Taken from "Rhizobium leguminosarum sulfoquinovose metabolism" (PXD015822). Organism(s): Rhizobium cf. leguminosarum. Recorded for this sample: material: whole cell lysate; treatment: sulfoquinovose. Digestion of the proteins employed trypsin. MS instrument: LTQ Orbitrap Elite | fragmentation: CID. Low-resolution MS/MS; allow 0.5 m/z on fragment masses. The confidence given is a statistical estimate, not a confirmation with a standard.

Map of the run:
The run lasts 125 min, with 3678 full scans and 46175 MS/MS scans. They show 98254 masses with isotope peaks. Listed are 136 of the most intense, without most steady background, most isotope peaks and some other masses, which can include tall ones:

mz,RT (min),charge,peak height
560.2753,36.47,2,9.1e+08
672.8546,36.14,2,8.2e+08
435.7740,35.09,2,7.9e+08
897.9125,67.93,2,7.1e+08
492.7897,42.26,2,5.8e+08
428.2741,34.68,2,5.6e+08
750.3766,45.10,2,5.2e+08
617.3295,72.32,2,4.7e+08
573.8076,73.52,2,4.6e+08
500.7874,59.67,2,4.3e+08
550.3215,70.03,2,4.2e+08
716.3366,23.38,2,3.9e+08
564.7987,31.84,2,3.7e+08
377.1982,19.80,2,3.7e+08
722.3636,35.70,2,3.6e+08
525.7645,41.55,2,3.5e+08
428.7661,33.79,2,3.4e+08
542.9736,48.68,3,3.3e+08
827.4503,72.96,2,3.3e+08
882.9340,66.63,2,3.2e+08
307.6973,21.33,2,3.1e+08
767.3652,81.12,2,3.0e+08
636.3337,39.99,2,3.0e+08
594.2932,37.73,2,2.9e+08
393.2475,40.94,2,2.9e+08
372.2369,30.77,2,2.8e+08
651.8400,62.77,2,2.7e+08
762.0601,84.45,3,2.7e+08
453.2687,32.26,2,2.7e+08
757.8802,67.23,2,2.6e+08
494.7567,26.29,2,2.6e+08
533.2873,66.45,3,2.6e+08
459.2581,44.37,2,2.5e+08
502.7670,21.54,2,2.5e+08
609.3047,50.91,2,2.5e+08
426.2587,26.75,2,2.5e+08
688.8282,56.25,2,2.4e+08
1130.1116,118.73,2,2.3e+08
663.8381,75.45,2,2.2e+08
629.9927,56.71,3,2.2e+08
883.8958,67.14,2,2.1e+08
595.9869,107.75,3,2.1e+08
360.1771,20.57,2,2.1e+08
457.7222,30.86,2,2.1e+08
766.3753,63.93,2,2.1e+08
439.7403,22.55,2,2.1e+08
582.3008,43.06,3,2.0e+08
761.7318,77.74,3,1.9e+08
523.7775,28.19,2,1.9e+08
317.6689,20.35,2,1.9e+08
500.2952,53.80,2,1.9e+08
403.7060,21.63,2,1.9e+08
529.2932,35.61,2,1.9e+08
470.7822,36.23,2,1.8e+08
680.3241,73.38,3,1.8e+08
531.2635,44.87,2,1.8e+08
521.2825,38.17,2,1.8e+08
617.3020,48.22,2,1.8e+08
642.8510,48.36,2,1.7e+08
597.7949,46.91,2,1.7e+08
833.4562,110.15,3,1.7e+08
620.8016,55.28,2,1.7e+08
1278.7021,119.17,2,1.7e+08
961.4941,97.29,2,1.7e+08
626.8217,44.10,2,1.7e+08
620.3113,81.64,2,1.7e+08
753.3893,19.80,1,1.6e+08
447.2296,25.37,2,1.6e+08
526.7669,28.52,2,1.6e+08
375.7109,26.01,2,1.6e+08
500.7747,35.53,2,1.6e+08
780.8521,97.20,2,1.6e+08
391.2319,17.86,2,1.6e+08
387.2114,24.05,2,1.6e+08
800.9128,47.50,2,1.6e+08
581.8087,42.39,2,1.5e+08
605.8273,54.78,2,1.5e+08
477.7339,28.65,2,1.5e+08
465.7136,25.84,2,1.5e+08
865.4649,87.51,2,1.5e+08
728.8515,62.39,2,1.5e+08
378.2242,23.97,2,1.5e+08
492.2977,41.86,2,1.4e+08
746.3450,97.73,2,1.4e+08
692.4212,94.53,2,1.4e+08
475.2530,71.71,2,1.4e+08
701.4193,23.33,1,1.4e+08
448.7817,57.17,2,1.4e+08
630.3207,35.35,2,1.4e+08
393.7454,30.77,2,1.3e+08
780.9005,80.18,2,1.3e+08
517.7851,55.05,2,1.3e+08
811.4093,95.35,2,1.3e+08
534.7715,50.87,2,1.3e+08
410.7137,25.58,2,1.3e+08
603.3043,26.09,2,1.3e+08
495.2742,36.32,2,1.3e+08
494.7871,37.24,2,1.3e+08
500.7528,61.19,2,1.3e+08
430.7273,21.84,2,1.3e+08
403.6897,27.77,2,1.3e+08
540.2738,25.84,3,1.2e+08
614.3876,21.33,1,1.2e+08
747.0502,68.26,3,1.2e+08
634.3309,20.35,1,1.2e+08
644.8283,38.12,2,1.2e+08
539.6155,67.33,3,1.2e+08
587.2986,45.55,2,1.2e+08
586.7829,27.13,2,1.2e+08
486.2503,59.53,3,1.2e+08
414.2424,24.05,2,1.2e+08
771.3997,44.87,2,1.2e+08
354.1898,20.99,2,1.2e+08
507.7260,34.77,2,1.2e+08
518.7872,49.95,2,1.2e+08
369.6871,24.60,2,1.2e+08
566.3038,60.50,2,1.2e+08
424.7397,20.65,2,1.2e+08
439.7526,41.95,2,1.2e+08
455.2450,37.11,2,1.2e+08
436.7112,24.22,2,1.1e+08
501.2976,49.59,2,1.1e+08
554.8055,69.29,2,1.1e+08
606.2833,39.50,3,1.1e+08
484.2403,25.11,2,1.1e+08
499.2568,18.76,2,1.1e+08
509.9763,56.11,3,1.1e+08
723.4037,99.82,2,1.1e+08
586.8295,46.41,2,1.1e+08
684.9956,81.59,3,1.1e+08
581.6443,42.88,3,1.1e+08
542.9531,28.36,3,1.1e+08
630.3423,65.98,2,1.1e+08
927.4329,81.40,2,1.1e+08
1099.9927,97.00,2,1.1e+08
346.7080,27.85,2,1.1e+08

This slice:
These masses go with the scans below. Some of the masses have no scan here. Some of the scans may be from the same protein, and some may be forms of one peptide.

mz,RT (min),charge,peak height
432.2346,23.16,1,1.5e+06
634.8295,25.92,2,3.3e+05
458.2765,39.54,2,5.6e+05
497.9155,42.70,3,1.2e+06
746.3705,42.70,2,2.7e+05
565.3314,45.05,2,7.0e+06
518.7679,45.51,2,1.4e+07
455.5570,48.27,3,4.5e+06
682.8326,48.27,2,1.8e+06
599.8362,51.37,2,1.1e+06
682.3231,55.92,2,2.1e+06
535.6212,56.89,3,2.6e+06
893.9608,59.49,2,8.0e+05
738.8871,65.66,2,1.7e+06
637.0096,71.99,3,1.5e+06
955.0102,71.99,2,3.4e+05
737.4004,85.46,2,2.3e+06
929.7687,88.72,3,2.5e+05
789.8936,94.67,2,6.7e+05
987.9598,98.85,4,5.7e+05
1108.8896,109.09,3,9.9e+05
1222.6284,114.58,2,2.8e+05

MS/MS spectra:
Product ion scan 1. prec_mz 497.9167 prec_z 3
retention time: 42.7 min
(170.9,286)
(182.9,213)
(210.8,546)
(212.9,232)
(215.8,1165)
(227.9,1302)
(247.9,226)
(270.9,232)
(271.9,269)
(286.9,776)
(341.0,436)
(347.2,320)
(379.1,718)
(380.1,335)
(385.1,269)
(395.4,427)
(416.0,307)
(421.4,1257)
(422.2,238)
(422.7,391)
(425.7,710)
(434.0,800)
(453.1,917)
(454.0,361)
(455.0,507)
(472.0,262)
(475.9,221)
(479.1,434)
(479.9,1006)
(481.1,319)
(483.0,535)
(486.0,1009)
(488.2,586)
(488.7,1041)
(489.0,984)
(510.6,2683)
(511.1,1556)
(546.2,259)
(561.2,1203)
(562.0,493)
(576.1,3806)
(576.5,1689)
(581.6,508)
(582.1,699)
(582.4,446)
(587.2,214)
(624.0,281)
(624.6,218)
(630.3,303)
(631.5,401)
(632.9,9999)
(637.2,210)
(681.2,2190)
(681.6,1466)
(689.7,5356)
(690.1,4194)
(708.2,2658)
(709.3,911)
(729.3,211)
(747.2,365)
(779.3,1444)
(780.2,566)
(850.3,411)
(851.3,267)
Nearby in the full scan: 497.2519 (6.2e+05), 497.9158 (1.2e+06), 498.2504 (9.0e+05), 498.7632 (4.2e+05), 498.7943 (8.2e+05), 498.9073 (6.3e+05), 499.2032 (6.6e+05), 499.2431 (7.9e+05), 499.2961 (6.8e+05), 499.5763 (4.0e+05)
Proposed peptides:
#1 INLMDDEDAISKK - 0.99
From: Tryptophan--tRNA ligase (trpS, A0A1S9GXI5, Rhizobium laguerreae)
Annotated peaks:
  453.1 y8++
  510.6 y9++
  576.1 y10++
  587.2 b5
  632.9 y11++
  689.7 y12++

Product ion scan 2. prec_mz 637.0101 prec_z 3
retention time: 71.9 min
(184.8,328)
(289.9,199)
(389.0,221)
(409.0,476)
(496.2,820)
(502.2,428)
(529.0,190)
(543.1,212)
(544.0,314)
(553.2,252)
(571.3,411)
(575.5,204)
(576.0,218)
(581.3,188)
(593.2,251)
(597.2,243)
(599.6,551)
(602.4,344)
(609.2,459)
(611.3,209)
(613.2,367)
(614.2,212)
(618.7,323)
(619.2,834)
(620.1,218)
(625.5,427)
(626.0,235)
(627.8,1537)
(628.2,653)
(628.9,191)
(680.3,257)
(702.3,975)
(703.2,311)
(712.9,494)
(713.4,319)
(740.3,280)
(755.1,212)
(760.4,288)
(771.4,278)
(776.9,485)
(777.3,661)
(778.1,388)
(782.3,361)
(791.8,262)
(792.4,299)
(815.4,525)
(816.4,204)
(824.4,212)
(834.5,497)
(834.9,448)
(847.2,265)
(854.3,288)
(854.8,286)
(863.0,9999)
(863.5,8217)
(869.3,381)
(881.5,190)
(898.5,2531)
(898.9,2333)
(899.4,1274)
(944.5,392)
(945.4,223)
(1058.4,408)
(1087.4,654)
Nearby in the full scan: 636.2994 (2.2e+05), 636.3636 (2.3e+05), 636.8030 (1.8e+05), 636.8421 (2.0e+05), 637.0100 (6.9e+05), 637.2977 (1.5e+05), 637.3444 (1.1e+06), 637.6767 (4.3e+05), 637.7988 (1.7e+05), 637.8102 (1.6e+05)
Proposed peptides:
#1 LAGDQFGLILVSEHNPAK - 0.90
From: Diguanylate cyclase (A4U53_26175, A0A179BML5, Rhizobium leguminosarum)
Annotated peaks:
  712.9 y13++
  782.3 y7
  834.5 y15++
  863.0 y16++
  881.5 y8
  898.5 y17++

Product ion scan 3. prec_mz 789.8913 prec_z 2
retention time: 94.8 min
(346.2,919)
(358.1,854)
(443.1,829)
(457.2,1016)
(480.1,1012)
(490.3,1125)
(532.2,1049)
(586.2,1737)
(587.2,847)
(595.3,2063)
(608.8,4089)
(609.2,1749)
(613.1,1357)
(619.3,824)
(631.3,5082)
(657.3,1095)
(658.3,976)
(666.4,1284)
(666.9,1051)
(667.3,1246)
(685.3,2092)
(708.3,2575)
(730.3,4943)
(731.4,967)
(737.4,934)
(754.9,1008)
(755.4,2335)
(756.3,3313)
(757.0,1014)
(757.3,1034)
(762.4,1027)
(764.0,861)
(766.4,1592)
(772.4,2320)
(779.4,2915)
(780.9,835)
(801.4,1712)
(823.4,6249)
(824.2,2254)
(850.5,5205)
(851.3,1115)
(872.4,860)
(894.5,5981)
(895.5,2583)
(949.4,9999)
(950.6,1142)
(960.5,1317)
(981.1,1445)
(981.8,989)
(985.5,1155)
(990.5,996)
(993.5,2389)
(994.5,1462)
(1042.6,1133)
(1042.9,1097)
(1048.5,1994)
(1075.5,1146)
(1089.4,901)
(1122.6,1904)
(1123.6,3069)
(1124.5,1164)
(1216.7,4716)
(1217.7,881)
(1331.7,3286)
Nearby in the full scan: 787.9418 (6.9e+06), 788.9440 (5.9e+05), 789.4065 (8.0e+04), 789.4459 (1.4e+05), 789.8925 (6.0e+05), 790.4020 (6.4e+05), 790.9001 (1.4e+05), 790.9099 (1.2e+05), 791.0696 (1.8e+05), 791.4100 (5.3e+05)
Proposed peptides:
#1 LEDVEVAGFEALMR - 0.99
From: Diguanylate cyclase (A4U53_26175, A0A179BML5, Rhizobium leguminosarum)
Annotated peaks:
  358.1 b3
  457.2 b4
  490.3 y4
  586.2 b5
  587.2 b5 M+1
  619.3 y5
  657.3 a6
  685.3 b6
  756.3 b7
  766.4 y6
  780.9 p-H2O++
  823.4 y7
  824.2 y7 M+1
  894.5 y8
  895.5 y8 M+1
  960.5 b9
  993.5 y9
  994.5 y9 M+1
  1089.4 b10
  1122.6 y10

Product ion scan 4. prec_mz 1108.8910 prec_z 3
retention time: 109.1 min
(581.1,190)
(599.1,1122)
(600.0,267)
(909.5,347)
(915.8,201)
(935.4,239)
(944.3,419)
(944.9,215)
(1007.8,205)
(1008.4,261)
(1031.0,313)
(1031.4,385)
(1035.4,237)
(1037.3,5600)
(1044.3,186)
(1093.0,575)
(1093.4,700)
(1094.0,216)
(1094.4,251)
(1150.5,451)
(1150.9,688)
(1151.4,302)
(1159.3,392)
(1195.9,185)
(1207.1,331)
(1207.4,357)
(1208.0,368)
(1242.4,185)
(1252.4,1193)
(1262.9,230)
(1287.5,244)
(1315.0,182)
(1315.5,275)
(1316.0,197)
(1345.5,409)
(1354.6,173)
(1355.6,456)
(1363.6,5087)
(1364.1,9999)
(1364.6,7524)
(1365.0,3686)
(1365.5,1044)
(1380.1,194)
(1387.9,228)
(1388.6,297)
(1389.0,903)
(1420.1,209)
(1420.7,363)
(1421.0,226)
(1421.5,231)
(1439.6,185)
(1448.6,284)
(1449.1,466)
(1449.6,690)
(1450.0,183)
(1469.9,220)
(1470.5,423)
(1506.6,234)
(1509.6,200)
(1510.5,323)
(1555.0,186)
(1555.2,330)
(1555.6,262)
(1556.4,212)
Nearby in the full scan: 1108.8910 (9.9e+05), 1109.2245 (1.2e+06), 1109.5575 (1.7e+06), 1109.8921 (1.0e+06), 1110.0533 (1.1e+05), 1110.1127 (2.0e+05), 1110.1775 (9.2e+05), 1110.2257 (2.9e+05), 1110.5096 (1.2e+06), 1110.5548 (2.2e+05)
Proposed peptides:
#1 TDPDGLPSEIDGLQGRPEADNLVAIYAALADK - 0.90
From: Tryptophan--tRNA ligase (trpS, A0A1S9GXI5, Rhizobium laguerreae)
Annotated peaks:
  599.1 b6
  600.0 b6 M+1
  915.8 y17++
  944.3 y18++
  1037.3 y30+++
  1093.0 y21++
  1150.9 y22++
  1207.4 y23++
  1364.1 y26++

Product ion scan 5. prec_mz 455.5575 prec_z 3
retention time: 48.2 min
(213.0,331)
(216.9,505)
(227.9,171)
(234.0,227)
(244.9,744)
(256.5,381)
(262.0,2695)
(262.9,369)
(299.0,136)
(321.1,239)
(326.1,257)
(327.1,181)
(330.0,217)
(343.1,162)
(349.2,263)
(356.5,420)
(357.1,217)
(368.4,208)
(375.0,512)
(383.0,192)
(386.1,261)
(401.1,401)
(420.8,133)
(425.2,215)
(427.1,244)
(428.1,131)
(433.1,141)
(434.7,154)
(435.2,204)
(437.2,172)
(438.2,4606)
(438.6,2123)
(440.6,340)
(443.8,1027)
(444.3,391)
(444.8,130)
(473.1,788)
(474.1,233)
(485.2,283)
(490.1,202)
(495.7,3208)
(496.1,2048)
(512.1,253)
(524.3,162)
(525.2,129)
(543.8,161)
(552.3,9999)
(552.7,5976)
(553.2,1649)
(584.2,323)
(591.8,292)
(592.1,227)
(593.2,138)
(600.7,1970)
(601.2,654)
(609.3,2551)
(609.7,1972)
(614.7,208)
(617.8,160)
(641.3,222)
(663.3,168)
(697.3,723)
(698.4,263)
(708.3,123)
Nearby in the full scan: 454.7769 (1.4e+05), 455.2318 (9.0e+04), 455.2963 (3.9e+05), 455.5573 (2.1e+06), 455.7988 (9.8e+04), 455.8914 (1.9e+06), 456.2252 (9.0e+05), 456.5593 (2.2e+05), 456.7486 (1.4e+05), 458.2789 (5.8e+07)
Proposed peptides:
#1 FNLDYAEHISR - 0.99
From: Tryptophan--tRNA ligase (trpS, A0A1S9GXI5, Rhizobium laguerreae)
Annotated peaks:
  234.0 a2
  262.0 y2 or b2
  321.1 y5++
  438.2 y7++
  490.1 b4
  495.7 y8++ or b8++
  512.1 y4
  552.3 y9++ or b9++
  600.7 y10-NH3++ or y10-H2O++
  609.3 y10++
  641.3 y5

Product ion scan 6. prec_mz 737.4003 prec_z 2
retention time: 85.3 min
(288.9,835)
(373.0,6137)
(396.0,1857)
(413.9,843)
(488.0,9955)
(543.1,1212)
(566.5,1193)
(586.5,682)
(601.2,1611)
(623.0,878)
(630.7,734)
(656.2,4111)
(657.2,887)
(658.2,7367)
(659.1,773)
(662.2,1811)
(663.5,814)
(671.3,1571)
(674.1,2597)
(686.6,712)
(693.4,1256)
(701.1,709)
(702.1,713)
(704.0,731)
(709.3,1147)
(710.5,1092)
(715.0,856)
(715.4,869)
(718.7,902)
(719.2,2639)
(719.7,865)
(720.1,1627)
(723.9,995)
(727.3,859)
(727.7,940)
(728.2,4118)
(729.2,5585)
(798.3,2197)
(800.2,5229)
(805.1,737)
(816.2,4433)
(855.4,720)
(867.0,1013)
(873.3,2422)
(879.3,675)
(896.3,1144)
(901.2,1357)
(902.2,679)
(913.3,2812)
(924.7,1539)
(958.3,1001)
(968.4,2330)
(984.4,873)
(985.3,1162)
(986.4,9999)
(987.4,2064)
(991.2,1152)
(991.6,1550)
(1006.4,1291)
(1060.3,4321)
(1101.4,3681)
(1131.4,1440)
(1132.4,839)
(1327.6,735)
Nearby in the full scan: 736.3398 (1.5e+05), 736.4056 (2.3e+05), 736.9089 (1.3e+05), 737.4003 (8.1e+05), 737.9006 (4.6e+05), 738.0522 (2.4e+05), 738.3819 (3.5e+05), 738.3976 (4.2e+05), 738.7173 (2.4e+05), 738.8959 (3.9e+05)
Proposed peptides:
#1 SIAAAFIAAGIDPEK - 0.99
From: Tryptophan--tRNA ligase (trpS, A0A1S9GXI5, Rhizobium laguerreae)
Annotated peaks:
  373.0 y3
  396.0 b5-H2O
  488.0 y4
  543.1 b6-H2O
  601.2 y5
  656.2 b7-H2O
  657.2 b7-H2O M+1
  658.2 y6
  659.1 y6 M+1
  674.1 b7
  727.3 b8-H2O
  728.2 p-H2O++
  729.2 y7
  798.3 b9-H2O
  800.2 y8
  816.2 b9
  855.4 b10-H2O
  873.3 b10
  896.3 y9-NH3
  913.3 y9
  968.4 b11-H2O
  986.4 b11
  987.4 b11 M+1
  1060.3 y10
  1101.4 b12
  1131.4 y11
  1132.4 y11 M+1
  1327.6 b14

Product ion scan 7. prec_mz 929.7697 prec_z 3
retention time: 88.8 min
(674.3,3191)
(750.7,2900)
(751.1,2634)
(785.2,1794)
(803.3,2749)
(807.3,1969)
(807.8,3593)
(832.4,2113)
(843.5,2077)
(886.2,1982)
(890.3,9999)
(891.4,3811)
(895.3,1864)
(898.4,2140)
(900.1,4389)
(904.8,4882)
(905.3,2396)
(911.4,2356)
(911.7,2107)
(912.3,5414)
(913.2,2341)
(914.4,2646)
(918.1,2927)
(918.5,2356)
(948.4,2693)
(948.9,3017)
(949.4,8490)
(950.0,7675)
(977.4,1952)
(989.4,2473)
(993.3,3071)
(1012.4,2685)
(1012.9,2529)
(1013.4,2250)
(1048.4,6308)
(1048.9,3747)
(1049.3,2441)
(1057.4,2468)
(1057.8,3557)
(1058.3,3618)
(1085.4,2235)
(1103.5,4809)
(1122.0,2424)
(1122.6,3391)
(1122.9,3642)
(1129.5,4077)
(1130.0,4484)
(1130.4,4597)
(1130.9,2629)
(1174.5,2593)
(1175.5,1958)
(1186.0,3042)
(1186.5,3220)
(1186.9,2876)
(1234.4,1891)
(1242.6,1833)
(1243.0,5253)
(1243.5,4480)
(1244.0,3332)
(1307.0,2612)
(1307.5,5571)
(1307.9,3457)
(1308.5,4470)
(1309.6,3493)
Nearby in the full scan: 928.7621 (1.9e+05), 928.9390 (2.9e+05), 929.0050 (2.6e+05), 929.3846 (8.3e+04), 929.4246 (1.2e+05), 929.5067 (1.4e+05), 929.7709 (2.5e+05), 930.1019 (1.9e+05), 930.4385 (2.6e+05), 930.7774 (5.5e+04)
Proposed peptides:
#1 ASSENHQGDWAVFALANVSEEQLER - 0.90
From: Diguanylate cyclase (A4U53_26175, A0A179BML5, Rhizobium leguminosarum)
Annotated peaks:
  674.3 y5
  750.7 b14++
  803.3 y6
  807.8 b15++
  890.3 y7
  891.4 y7 M+1
  898.4 a9
  900.1 b17++
  949.4 b18++
  989.4 y8 or y17++
  993.3 b19++
  1057.8 b20++
  1103.5 y9
  1122.0 b21++
  1174.5 y10
  1175.5 y10 M+1
  1186.5 b22++
  1243.0 b23++
  1307.5 b24++

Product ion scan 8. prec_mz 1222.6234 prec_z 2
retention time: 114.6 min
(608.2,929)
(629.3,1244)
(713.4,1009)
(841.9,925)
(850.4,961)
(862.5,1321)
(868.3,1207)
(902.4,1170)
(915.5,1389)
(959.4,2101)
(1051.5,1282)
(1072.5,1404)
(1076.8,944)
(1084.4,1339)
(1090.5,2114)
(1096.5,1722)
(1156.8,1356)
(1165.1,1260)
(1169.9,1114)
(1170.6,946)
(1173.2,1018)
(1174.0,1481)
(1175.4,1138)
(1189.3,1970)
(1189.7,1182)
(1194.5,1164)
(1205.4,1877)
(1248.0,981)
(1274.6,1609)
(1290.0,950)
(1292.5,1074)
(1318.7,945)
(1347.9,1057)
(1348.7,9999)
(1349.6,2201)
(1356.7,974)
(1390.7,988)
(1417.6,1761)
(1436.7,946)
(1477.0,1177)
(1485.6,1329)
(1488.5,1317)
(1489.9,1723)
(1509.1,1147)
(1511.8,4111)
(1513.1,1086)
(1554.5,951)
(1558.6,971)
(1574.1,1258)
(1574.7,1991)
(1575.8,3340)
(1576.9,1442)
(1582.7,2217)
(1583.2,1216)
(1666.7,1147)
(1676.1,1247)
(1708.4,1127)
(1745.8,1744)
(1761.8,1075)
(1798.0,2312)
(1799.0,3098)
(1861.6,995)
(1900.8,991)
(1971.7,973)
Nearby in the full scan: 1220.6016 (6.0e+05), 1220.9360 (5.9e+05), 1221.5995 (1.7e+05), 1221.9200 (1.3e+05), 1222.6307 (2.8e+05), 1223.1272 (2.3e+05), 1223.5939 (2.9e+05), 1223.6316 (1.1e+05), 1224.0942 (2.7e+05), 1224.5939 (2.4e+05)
Proposed peptides:
#1 EQASLGLYAYPSLMAADILVYR - 0.90
From: Tryptophan--tRNA ligase (trpS, A0A1S9GXI5, Rhizobium laguerreae)
Annotated peaks:
  862.5 b8
  1051.5 y9
  1096.5 b10
  1175.4 b11-H2O
  1348.7 y12
  1349.6 y12 M+1
  1511.8 y13
  1582.7 y14
  1666.7 b16
  1745.8 y15

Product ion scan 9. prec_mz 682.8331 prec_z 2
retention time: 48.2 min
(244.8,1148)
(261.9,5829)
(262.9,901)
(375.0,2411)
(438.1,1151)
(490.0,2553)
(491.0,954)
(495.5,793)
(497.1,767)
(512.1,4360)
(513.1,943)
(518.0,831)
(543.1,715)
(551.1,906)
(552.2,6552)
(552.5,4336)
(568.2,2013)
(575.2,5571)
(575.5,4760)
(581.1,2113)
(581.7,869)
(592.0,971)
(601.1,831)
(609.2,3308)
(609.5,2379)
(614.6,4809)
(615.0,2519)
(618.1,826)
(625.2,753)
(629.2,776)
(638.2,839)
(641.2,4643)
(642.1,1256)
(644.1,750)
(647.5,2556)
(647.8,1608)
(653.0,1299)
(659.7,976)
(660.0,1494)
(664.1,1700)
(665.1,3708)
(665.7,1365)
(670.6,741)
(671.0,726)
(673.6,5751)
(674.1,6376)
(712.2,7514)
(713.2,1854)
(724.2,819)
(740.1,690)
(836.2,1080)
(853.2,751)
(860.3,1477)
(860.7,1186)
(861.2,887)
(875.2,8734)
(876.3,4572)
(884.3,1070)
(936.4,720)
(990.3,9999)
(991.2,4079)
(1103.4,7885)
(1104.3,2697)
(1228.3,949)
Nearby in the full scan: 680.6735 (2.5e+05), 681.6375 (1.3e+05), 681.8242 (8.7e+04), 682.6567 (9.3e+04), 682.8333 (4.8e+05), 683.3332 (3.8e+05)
Same neutral mass as scan 5, in a different charge state and at about the same time. Shared peaks include scan 5's b4, y4, y5, y7++ and y10++.
Proposed peptides:
#1 FNLDYAEHISR - 0.99
From: Tryptophan--tRNA ligase (trpS, A0A1S9GXI5, Rhizobium laguerreae)
Annotated peaks:
  244.8 b2-NH3
  261.9 b2 or y2
  375.0 b3 or y3
  438.1 y7++
  490.0 b4
  491.0 b4 M+1
  512.1 y4
  513.1 y4 M+1
  552.2 y9++ or b9++
  609.2 y10++
  625.2 a5
  641.2 y5
  642.1 y5 M+1
  653.0 b5
  674.1 p-H2O++
  712.2 y6
  713.2 y6 M+1
  724.2 b6
  836.2 b7-NH3
  853.2 b7
  875.2 y7
  876.3 y7 M+1
  990.3 y8
  991.2 y8 M+1
  1103.4 y9
  1104.3 y9 M+1

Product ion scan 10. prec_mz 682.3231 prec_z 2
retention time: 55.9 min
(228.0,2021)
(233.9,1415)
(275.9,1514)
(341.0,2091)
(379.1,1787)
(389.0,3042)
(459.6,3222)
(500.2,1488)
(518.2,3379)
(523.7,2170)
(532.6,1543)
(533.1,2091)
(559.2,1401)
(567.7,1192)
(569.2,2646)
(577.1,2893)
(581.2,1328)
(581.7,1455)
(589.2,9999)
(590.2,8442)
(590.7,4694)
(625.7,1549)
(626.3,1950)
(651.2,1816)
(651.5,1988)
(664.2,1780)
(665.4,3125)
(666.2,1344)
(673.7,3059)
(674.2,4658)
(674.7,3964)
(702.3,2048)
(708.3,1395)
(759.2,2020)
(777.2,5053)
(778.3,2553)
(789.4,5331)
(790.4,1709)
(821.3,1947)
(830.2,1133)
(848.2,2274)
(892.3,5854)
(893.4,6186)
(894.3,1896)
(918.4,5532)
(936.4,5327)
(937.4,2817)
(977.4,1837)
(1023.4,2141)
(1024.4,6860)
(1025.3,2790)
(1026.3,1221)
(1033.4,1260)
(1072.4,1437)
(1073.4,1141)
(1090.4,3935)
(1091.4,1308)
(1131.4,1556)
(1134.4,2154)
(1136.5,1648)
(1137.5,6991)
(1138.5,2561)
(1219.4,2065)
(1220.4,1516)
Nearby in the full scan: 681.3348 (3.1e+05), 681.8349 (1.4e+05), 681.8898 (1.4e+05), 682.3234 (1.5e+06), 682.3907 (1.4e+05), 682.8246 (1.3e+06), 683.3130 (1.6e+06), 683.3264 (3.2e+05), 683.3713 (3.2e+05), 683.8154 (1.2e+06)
Proposed peptides:
#1 INLMDDEDAISK - 0.99
From: Tryptophan--tRNA ligase (trpS, A0A1S9GXI5, Rhizobium laguerreae)
Annotated peaks:
  228.0 b2
  233.9 y2
  341.0 b3
  389.0 y7++
  533.1 y5
  559.2 a5
  569.2 b5-H2O
  625.7 y11++
  673.7 p-H2O++
  702.3 b6
  777.2 y7
  778.3 y7 M+1
  892.3 y8
  1023.4 y9
  1136.5 y10

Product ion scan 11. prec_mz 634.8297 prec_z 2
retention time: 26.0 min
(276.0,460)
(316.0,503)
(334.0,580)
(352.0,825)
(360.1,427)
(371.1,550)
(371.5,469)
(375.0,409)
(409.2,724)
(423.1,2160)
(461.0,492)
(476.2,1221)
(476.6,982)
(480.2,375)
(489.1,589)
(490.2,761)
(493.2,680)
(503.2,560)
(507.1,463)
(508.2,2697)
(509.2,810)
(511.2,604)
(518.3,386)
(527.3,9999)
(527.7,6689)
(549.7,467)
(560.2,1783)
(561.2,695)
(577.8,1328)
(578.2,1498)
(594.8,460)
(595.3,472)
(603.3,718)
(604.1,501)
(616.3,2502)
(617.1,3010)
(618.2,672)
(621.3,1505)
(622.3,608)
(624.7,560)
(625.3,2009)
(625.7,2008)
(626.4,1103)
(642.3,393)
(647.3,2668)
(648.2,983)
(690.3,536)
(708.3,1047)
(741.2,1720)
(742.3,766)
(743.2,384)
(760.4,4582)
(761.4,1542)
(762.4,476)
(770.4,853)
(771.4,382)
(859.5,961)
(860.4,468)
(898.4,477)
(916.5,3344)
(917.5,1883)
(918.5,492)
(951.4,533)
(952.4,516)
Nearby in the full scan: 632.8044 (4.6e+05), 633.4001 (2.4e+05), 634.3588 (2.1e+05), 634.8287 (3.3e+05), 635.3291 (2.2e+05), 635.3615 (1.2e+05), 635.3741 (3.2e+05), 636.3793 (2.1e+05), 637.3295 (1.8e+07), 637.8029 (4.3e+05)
Proposed peptides:
#1 LGLSQGAMHGAAR - 0.85
#2 none of these - 0.15
From: Diguanylate cyclase (A4U53_26175, A0A179BML5, Rhizobium leguminosarum)
Annotated peaks:
  371.1 b4
  511.2 y5
  625.3 y6-NH3
  625.7 p-H2O++
  642.3 y6
  741.2 b8-NH3
  742.3 b8-NH3 M+1
  770.4 y8
  771.4 y8 M+1
  898.4 y9

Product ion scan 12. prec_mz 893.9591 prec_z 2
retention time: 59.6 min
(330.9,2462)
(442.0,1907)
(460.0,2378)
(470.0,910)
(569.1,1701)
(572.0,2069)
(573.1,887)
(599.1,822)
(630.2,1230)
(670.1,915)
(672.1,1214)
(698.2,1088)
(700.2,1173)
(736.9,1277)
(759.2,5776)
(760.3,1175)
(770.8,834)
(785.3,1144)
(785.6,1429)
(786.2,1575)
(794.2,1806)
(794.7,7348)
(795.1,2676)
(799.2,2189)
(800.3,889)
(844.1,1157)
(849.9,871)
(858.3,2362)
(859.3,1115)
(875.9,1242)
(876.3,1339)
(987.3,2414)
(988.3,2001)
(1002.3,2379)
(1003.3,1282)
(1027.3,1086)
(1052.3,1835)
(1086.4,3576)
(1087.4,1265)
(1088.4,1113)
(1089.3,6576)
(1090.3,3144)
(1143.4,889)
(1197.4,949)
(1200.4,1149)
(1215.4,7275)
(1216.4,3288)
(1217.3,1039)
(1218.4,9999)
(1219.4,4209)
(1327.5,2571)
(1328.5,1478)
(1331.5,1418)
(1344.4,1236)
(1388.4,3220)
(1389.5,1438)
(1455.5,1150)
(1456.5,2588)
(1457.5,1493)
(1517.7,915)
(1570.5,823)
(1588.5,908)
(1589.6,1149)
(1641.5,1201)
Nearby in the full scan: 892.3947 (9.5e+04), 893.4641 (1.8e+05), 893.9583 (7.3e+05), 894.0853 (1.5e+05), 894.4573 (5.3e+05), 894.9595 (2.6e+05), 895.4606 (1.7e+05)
Proposed peptides:
#1 VVAEGIESNEDAIELAK - 0.99
From: Diguanylate cyclase (A4U53_26175, A0A179BML5, Rhizobium leguminosarum)
Annotated peaks:
  330.9 y3
  460.0 y4
  569.1 b6
  670.1 a7
  698.2 b7
  759.2 y7
  760.3 y7 M+1
  785.3 b8
  794.7 y15++
  844.1 y16++
  1002.3 y9
  1003.3 y9 M+1
  1089.3 y10
  1090.3 y10 M+1
  1143.4 b11
  1200.4 y11-H2O
  1218.4 y11
  1219.4 y11 M+1
  1327.5 b13
  1328.5 b13 M+1
  1331.5 y12
  1388.4 y13
  1389.5 y13 M+1
  1456.5 b14
  1457.5 b14 M+1
  1517.7 y14
  1588.5 y15

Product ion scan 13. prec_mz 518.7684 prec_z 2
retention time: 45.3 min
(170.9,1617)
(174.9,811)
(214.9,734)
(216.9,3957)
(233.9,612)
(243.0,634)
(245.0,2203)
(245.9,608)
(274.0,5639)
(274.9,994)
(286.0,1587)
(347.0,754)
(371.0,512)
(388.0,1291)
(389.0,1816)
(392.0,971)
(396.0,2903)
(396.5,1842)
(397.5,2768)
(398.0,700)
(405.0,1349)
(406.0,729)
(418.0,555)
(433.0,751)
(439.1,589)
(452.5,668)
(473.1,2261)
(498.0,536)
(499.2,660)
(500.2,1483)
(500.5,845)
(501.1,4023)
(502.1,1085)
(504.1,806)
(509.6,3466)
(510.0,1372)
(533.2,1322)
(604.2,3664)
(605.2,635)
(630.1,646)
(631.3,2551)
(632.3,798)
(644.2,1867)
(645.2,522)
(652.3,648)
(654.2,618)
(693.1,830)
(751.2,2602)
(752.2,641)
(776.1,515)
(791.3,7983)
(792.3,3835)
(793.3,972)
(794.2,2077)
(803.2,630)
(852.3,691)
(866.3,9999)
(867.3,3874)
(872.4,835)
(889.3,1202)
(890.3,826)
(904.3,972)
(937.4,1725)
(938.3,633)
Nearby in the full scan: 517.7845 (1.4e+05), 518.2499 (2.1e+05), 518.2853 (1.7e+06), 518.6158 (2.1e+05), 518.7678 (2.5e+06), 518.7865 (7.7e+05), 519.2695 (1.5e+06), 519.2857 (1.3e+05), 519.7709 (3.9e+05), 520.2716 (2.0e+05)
Proposed peptides:
#1 VADFADAISK - 0.99
From: Diguanylate cyclase (A4U53_26175, A0A179BML5, Rhizobium leguminosarum)
Annotated peaks:
  170.9 b2
  233.9 y2
  286.0 b3
  347.0 y3
  405.0 a4
  418.0 y4
  433.0 b4
  504.1 b5
  509.6 p-H2O++
  533.2 y5
  604.2 y6
  605.2 y6 M+1
  751.2 y7
  752.2 y7 M+1
  803.2 b8
  866.3 y8
  867.3 y8 M+1
  872.4 b9-H2O
  890.3 b9
  937.4 y9
  938.3 y9 M+1

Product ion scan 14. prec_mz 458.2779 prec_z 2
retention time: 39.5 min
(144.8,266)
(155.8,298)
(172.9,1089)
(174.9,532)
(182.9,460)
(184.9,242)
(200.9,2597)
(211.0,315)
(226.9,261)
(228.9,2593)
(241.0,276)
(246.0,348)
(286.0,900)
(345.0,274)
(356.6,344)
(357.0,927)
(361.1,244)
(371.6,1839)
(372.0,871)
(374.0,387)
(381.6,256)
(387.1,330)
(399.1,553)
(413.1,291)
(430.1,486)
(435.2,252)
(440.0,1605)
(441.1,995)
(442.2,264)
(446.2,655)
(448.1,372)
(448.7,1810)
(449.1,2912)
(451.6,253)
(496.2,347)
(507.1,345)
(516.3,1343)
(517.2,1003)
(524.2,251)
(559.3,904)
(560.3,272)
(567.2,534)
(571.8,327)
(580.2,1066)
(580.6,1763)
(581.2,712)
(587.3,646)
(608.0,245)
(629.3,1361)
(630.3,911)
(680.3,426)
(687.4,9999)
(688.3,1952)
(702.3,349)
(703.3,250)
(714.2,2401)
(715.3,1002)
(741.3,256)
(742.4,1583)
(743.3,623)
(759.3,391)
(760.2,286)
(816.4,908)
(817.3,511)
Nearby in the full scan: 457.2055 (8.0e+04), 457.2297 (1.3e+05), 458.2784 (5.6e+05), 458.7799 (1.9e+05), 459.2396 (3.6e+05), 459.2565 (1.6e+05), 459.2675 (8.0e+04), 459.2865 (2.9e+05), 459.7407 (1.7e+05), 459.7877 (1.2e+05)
Proposed peptides:
#1 VEGAISVLK - 0.95
From: L-arabinose-binding periplasmic protein (A4A59_28260, A0A154ICR6, Rhizobium leguminosarum)
Annotated peaks:
  200.9 a2
  211.0 b2-H2O
  228.9 b2
  286.0 b3
  357.0 b4
  446.2 y4
  449.1 p-H2O++
  559.3 y5
  560.3 y5 M+1
  630.3 y6
  687.4 y7
  688.3 y7 M+1
  816.4 y8
  817.3 y8 M+1

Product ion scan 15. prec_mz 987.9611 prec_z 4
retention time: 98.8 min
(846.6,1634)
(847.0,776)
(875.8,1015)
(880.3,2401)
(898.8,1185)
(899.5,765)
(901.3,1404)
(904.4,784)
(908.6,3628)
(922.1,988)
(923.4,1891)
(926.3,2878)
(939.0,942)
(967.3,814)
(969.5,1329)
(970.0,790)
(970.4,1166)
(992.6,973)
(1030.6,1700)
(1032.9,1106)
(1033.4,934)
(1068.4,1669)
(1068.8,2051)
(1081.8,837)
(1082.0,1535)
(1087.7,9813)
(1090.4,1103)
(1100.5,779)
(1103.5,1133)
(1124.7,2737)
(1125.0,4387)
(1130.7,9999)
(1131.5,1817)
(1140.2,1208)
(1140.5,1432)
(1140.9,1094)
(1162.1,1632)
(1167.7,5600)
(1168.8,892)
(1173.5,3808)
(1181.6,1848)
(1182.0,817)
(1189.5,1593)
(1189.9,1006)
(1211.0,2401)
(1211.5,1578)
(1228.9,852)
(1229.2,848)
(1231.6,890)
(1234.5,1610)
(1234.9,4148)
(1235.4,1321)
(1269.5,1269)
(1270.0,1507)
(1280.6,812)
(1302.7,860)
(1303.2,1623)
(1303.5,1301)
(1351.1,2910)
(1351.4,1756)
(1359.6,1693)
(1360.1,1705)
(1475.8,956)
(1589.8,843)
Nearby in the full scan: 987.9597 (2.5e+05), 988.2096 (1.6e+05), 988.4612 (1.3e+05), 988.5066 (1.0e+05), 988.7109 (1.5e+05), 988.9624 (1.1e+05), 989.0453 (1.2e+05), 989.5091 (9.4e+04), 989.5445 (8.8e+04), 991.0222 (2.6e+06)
Proposed peptides:
#1 FVALQEGNDC[Carbamidomethyl]IYC[Carbamidomethyl]VVDMHALTAQLVHEDMPSQTR as its M+1 isotope - 0.95
From: Tryptophan--tRNA ligase (trpS, A0A1S9GXI5, Rhizobium laguerreae)
Annotated peaks:
  847.0 y22+++
  1087.7 y28+++
  1090.4 y19++
  1100.5 y9
  1130.7 y29+++
  1140.2 y20++
  1173.5 y30+++
  1189.5 y21++
  1234.9 y32+++
  1270.0 y22++
  1351.1 y23++

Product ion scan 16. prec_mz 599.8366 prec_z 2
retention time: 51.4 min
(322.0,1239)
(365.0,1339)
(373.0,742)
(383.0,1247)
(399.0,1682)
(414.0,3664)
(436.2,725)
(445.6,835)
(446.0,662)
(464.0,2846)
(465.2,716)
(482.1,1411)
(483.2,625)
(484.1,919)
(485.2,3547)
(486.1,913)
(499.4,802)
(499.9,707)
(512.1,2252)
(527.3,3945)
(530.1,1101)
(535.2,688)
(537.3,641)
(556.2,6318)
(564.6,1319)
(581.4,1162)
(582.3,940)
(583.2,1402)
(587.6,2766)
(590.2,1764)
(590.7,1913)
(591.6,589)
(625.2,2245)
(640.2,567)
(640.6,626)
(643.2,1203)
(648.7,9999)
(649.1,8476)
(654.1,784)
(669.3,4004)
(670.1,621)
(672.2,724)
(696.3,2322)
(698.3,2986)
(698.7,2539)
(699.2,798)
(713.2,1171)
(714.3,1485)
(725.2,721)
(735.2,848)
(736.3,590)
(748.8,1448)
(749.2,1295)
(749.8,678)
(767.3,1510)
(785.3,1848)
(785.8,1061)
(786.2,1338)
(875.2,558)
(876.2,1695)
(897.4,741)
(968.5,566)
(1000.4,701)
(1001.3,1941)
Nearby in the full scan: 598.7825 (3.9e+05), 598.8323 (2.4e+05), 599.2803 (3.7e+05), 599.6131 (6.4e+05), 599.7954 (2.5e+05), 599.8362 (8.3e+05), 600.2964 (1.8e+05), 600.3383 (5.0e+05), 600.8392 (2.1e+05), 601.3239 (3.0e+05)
Proposed peptides:
#1 ETADLLAAPVAK - 0.98
From: Pyruvate oxidase (HLI17_24590, A0A7Y2R8W2, Rhizobium laguerreae)
Annotated peaks:
  399.0 b4-H2O
  414.0 y4
  485.2 y5
  486.1 y5 M+1
  512.1 b5-H2O
  530.1 b5
  535.2 y11++
  556.2 y6
  590.7 p-H2O++
  625.2 b6-H2O
  643.2 b6
  669.3 y7
  670.1 y7 M+1
  696.3 b7-H2O
  714.3 b7
  767.3 b8-H2O
  785.3 b8
  897.4 y9
  968.5 y10

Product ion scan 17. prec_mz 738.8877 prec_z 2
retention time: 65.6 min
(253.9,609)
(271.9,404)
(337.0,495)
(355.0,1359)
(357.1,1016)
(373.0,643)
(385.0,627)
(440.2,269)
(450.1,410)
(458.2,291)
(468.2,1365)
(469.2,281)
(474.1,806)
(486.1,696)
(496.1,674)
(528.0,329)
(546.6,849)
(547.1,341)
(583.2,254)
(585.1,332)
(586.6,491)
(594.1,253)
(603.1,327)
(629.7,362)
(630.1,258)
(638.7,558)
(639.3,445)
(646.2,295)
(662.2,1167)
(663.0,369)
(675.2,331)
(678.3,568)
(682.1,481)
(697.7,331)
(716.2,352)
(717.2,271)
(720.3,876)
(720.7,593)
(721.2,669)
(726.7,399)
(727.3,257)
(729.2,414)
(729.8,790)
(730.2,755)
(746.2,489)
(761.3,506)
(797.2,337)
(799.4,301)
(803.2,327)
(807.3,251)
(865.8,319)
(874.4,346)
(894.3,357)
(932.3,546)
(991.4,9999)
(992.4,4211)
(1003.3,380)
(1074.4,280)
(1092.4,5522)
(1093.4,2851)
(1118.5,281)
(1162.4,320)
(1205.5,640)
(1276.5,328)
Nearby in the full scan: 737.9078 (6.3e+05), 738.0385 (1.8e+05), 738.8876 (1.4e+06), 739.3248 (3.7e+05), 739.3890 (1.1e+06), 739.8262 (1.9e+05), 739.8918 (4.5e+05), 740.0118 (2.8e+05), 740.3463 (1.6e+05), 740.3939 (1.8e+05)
Proposed peptides:
#1 ISAITPSEGFALDR - 0.99
From: Diguanylate cyclase (A4U53_26175, A0A179BML5, Rhizobium leguminosarum)
Annotated peaks:
  357.1 a4
  458.2 a5
  468.2 b5-H2O
  474.1 y4
  486.1 b5
  546.6 y10++
  583.2 b6
  638.7 y12++
  678.3 y6
  729.8 p-H2O++
  799.4 b8
  807.3 y7
  894.3 y8
  991.4 y9
  992.4 y9 M+1
  1003.3 b10
  1092.4 y10
  1093.4 y10 M+1
  1205.5 y11
  1276.5 y12

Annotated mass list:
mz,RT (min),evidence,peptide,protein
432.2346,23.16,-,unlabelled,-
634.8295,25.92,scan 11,LGLSQGAMHGAAR,Diguanylate cyclase (A0A179BML5)
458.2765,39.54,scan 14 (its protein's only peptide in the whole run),VEGAISVLK,L-arabinose-binding periplasmic protein (A0A154ICR6) (rests on one peptide)
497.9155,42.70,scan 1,INLMDDEDAISKK,trpS
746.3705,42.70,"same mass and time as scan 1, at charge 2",INLMDDEDAISKK,trpS
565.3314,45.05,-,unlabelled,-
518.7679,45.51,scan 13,VADFADAISK,Diguanylate cyclase (A0A179BML5)
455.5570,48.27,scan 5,FNLDYAEHISR,trpS
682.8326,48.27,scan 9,FNLDYAEHISR,trpS
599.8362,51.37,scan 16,ETADLLAAPVAK,Pyruvate oxidase (A0A7Y2R8W2)
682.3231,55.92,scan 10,INLMDDEDAISK,trpS
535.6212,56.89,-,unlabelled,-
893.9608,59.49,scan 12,VVAEGIESNEDAIELAK,Diguanylate cyclase (A0A179BML5)
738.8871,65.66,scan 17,ISAITPSEGFALDR,Diguanylate cyclase (A0A179BML5)
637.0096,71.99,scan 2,LAGDQFGLILVSEHNPAK,Diguanylate cyclase (A0A179BML5)
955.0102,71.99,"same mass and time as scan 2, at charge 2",LAGDQFGLILVSEHNPAK,Diguanylate cyclase (A0A179BML5)
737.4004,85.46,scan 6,SIAAAFIAAGIDPEK,trpS
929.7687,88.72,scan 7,ASSENHQGDWAVFALANVSEEQLER,Diguanylate cyclase (A0A179BML5)
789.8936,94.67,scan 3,LEDVEVAGFEALMR,Diguanylate cyclase (A0A179BML5)
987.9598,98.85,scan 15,FVALQEGNDC[Carbamidomethyl]IYC[Carbamidomethyl]VVDMHALTAQLVHEDMPSQTR as its M+1 isotope,trpS
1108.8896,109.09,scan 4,TDPDGLPSEIDGLQGRPEADNLVAIYAALADK,trpS
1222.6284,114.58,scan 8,EQASLGLYAYPSLMAADILVYR,trpS

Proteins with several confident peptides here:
- Scans 1, 4, 5, 6, 8, 9, 10 and 15: 7 peptides of Tryptophan--tRNA ligase (trpS, A0A1S9GXI5, Rhizobium laguerreae). These scans cover residues 30-78, 121-142, 166-176, 229-241 and 247-278 of its 354 residues.
- Scans 2, 3, 7, 11, 12, 13 and 17: 7 peptides of Diguanylate cyclase (A4U53_26175, A0A179BML5, Rhizobium leguminosarum). These scans cover residues 84-108, 132-145, 443-455, 617-644, 737-750 and 920-936 of its 970 residues.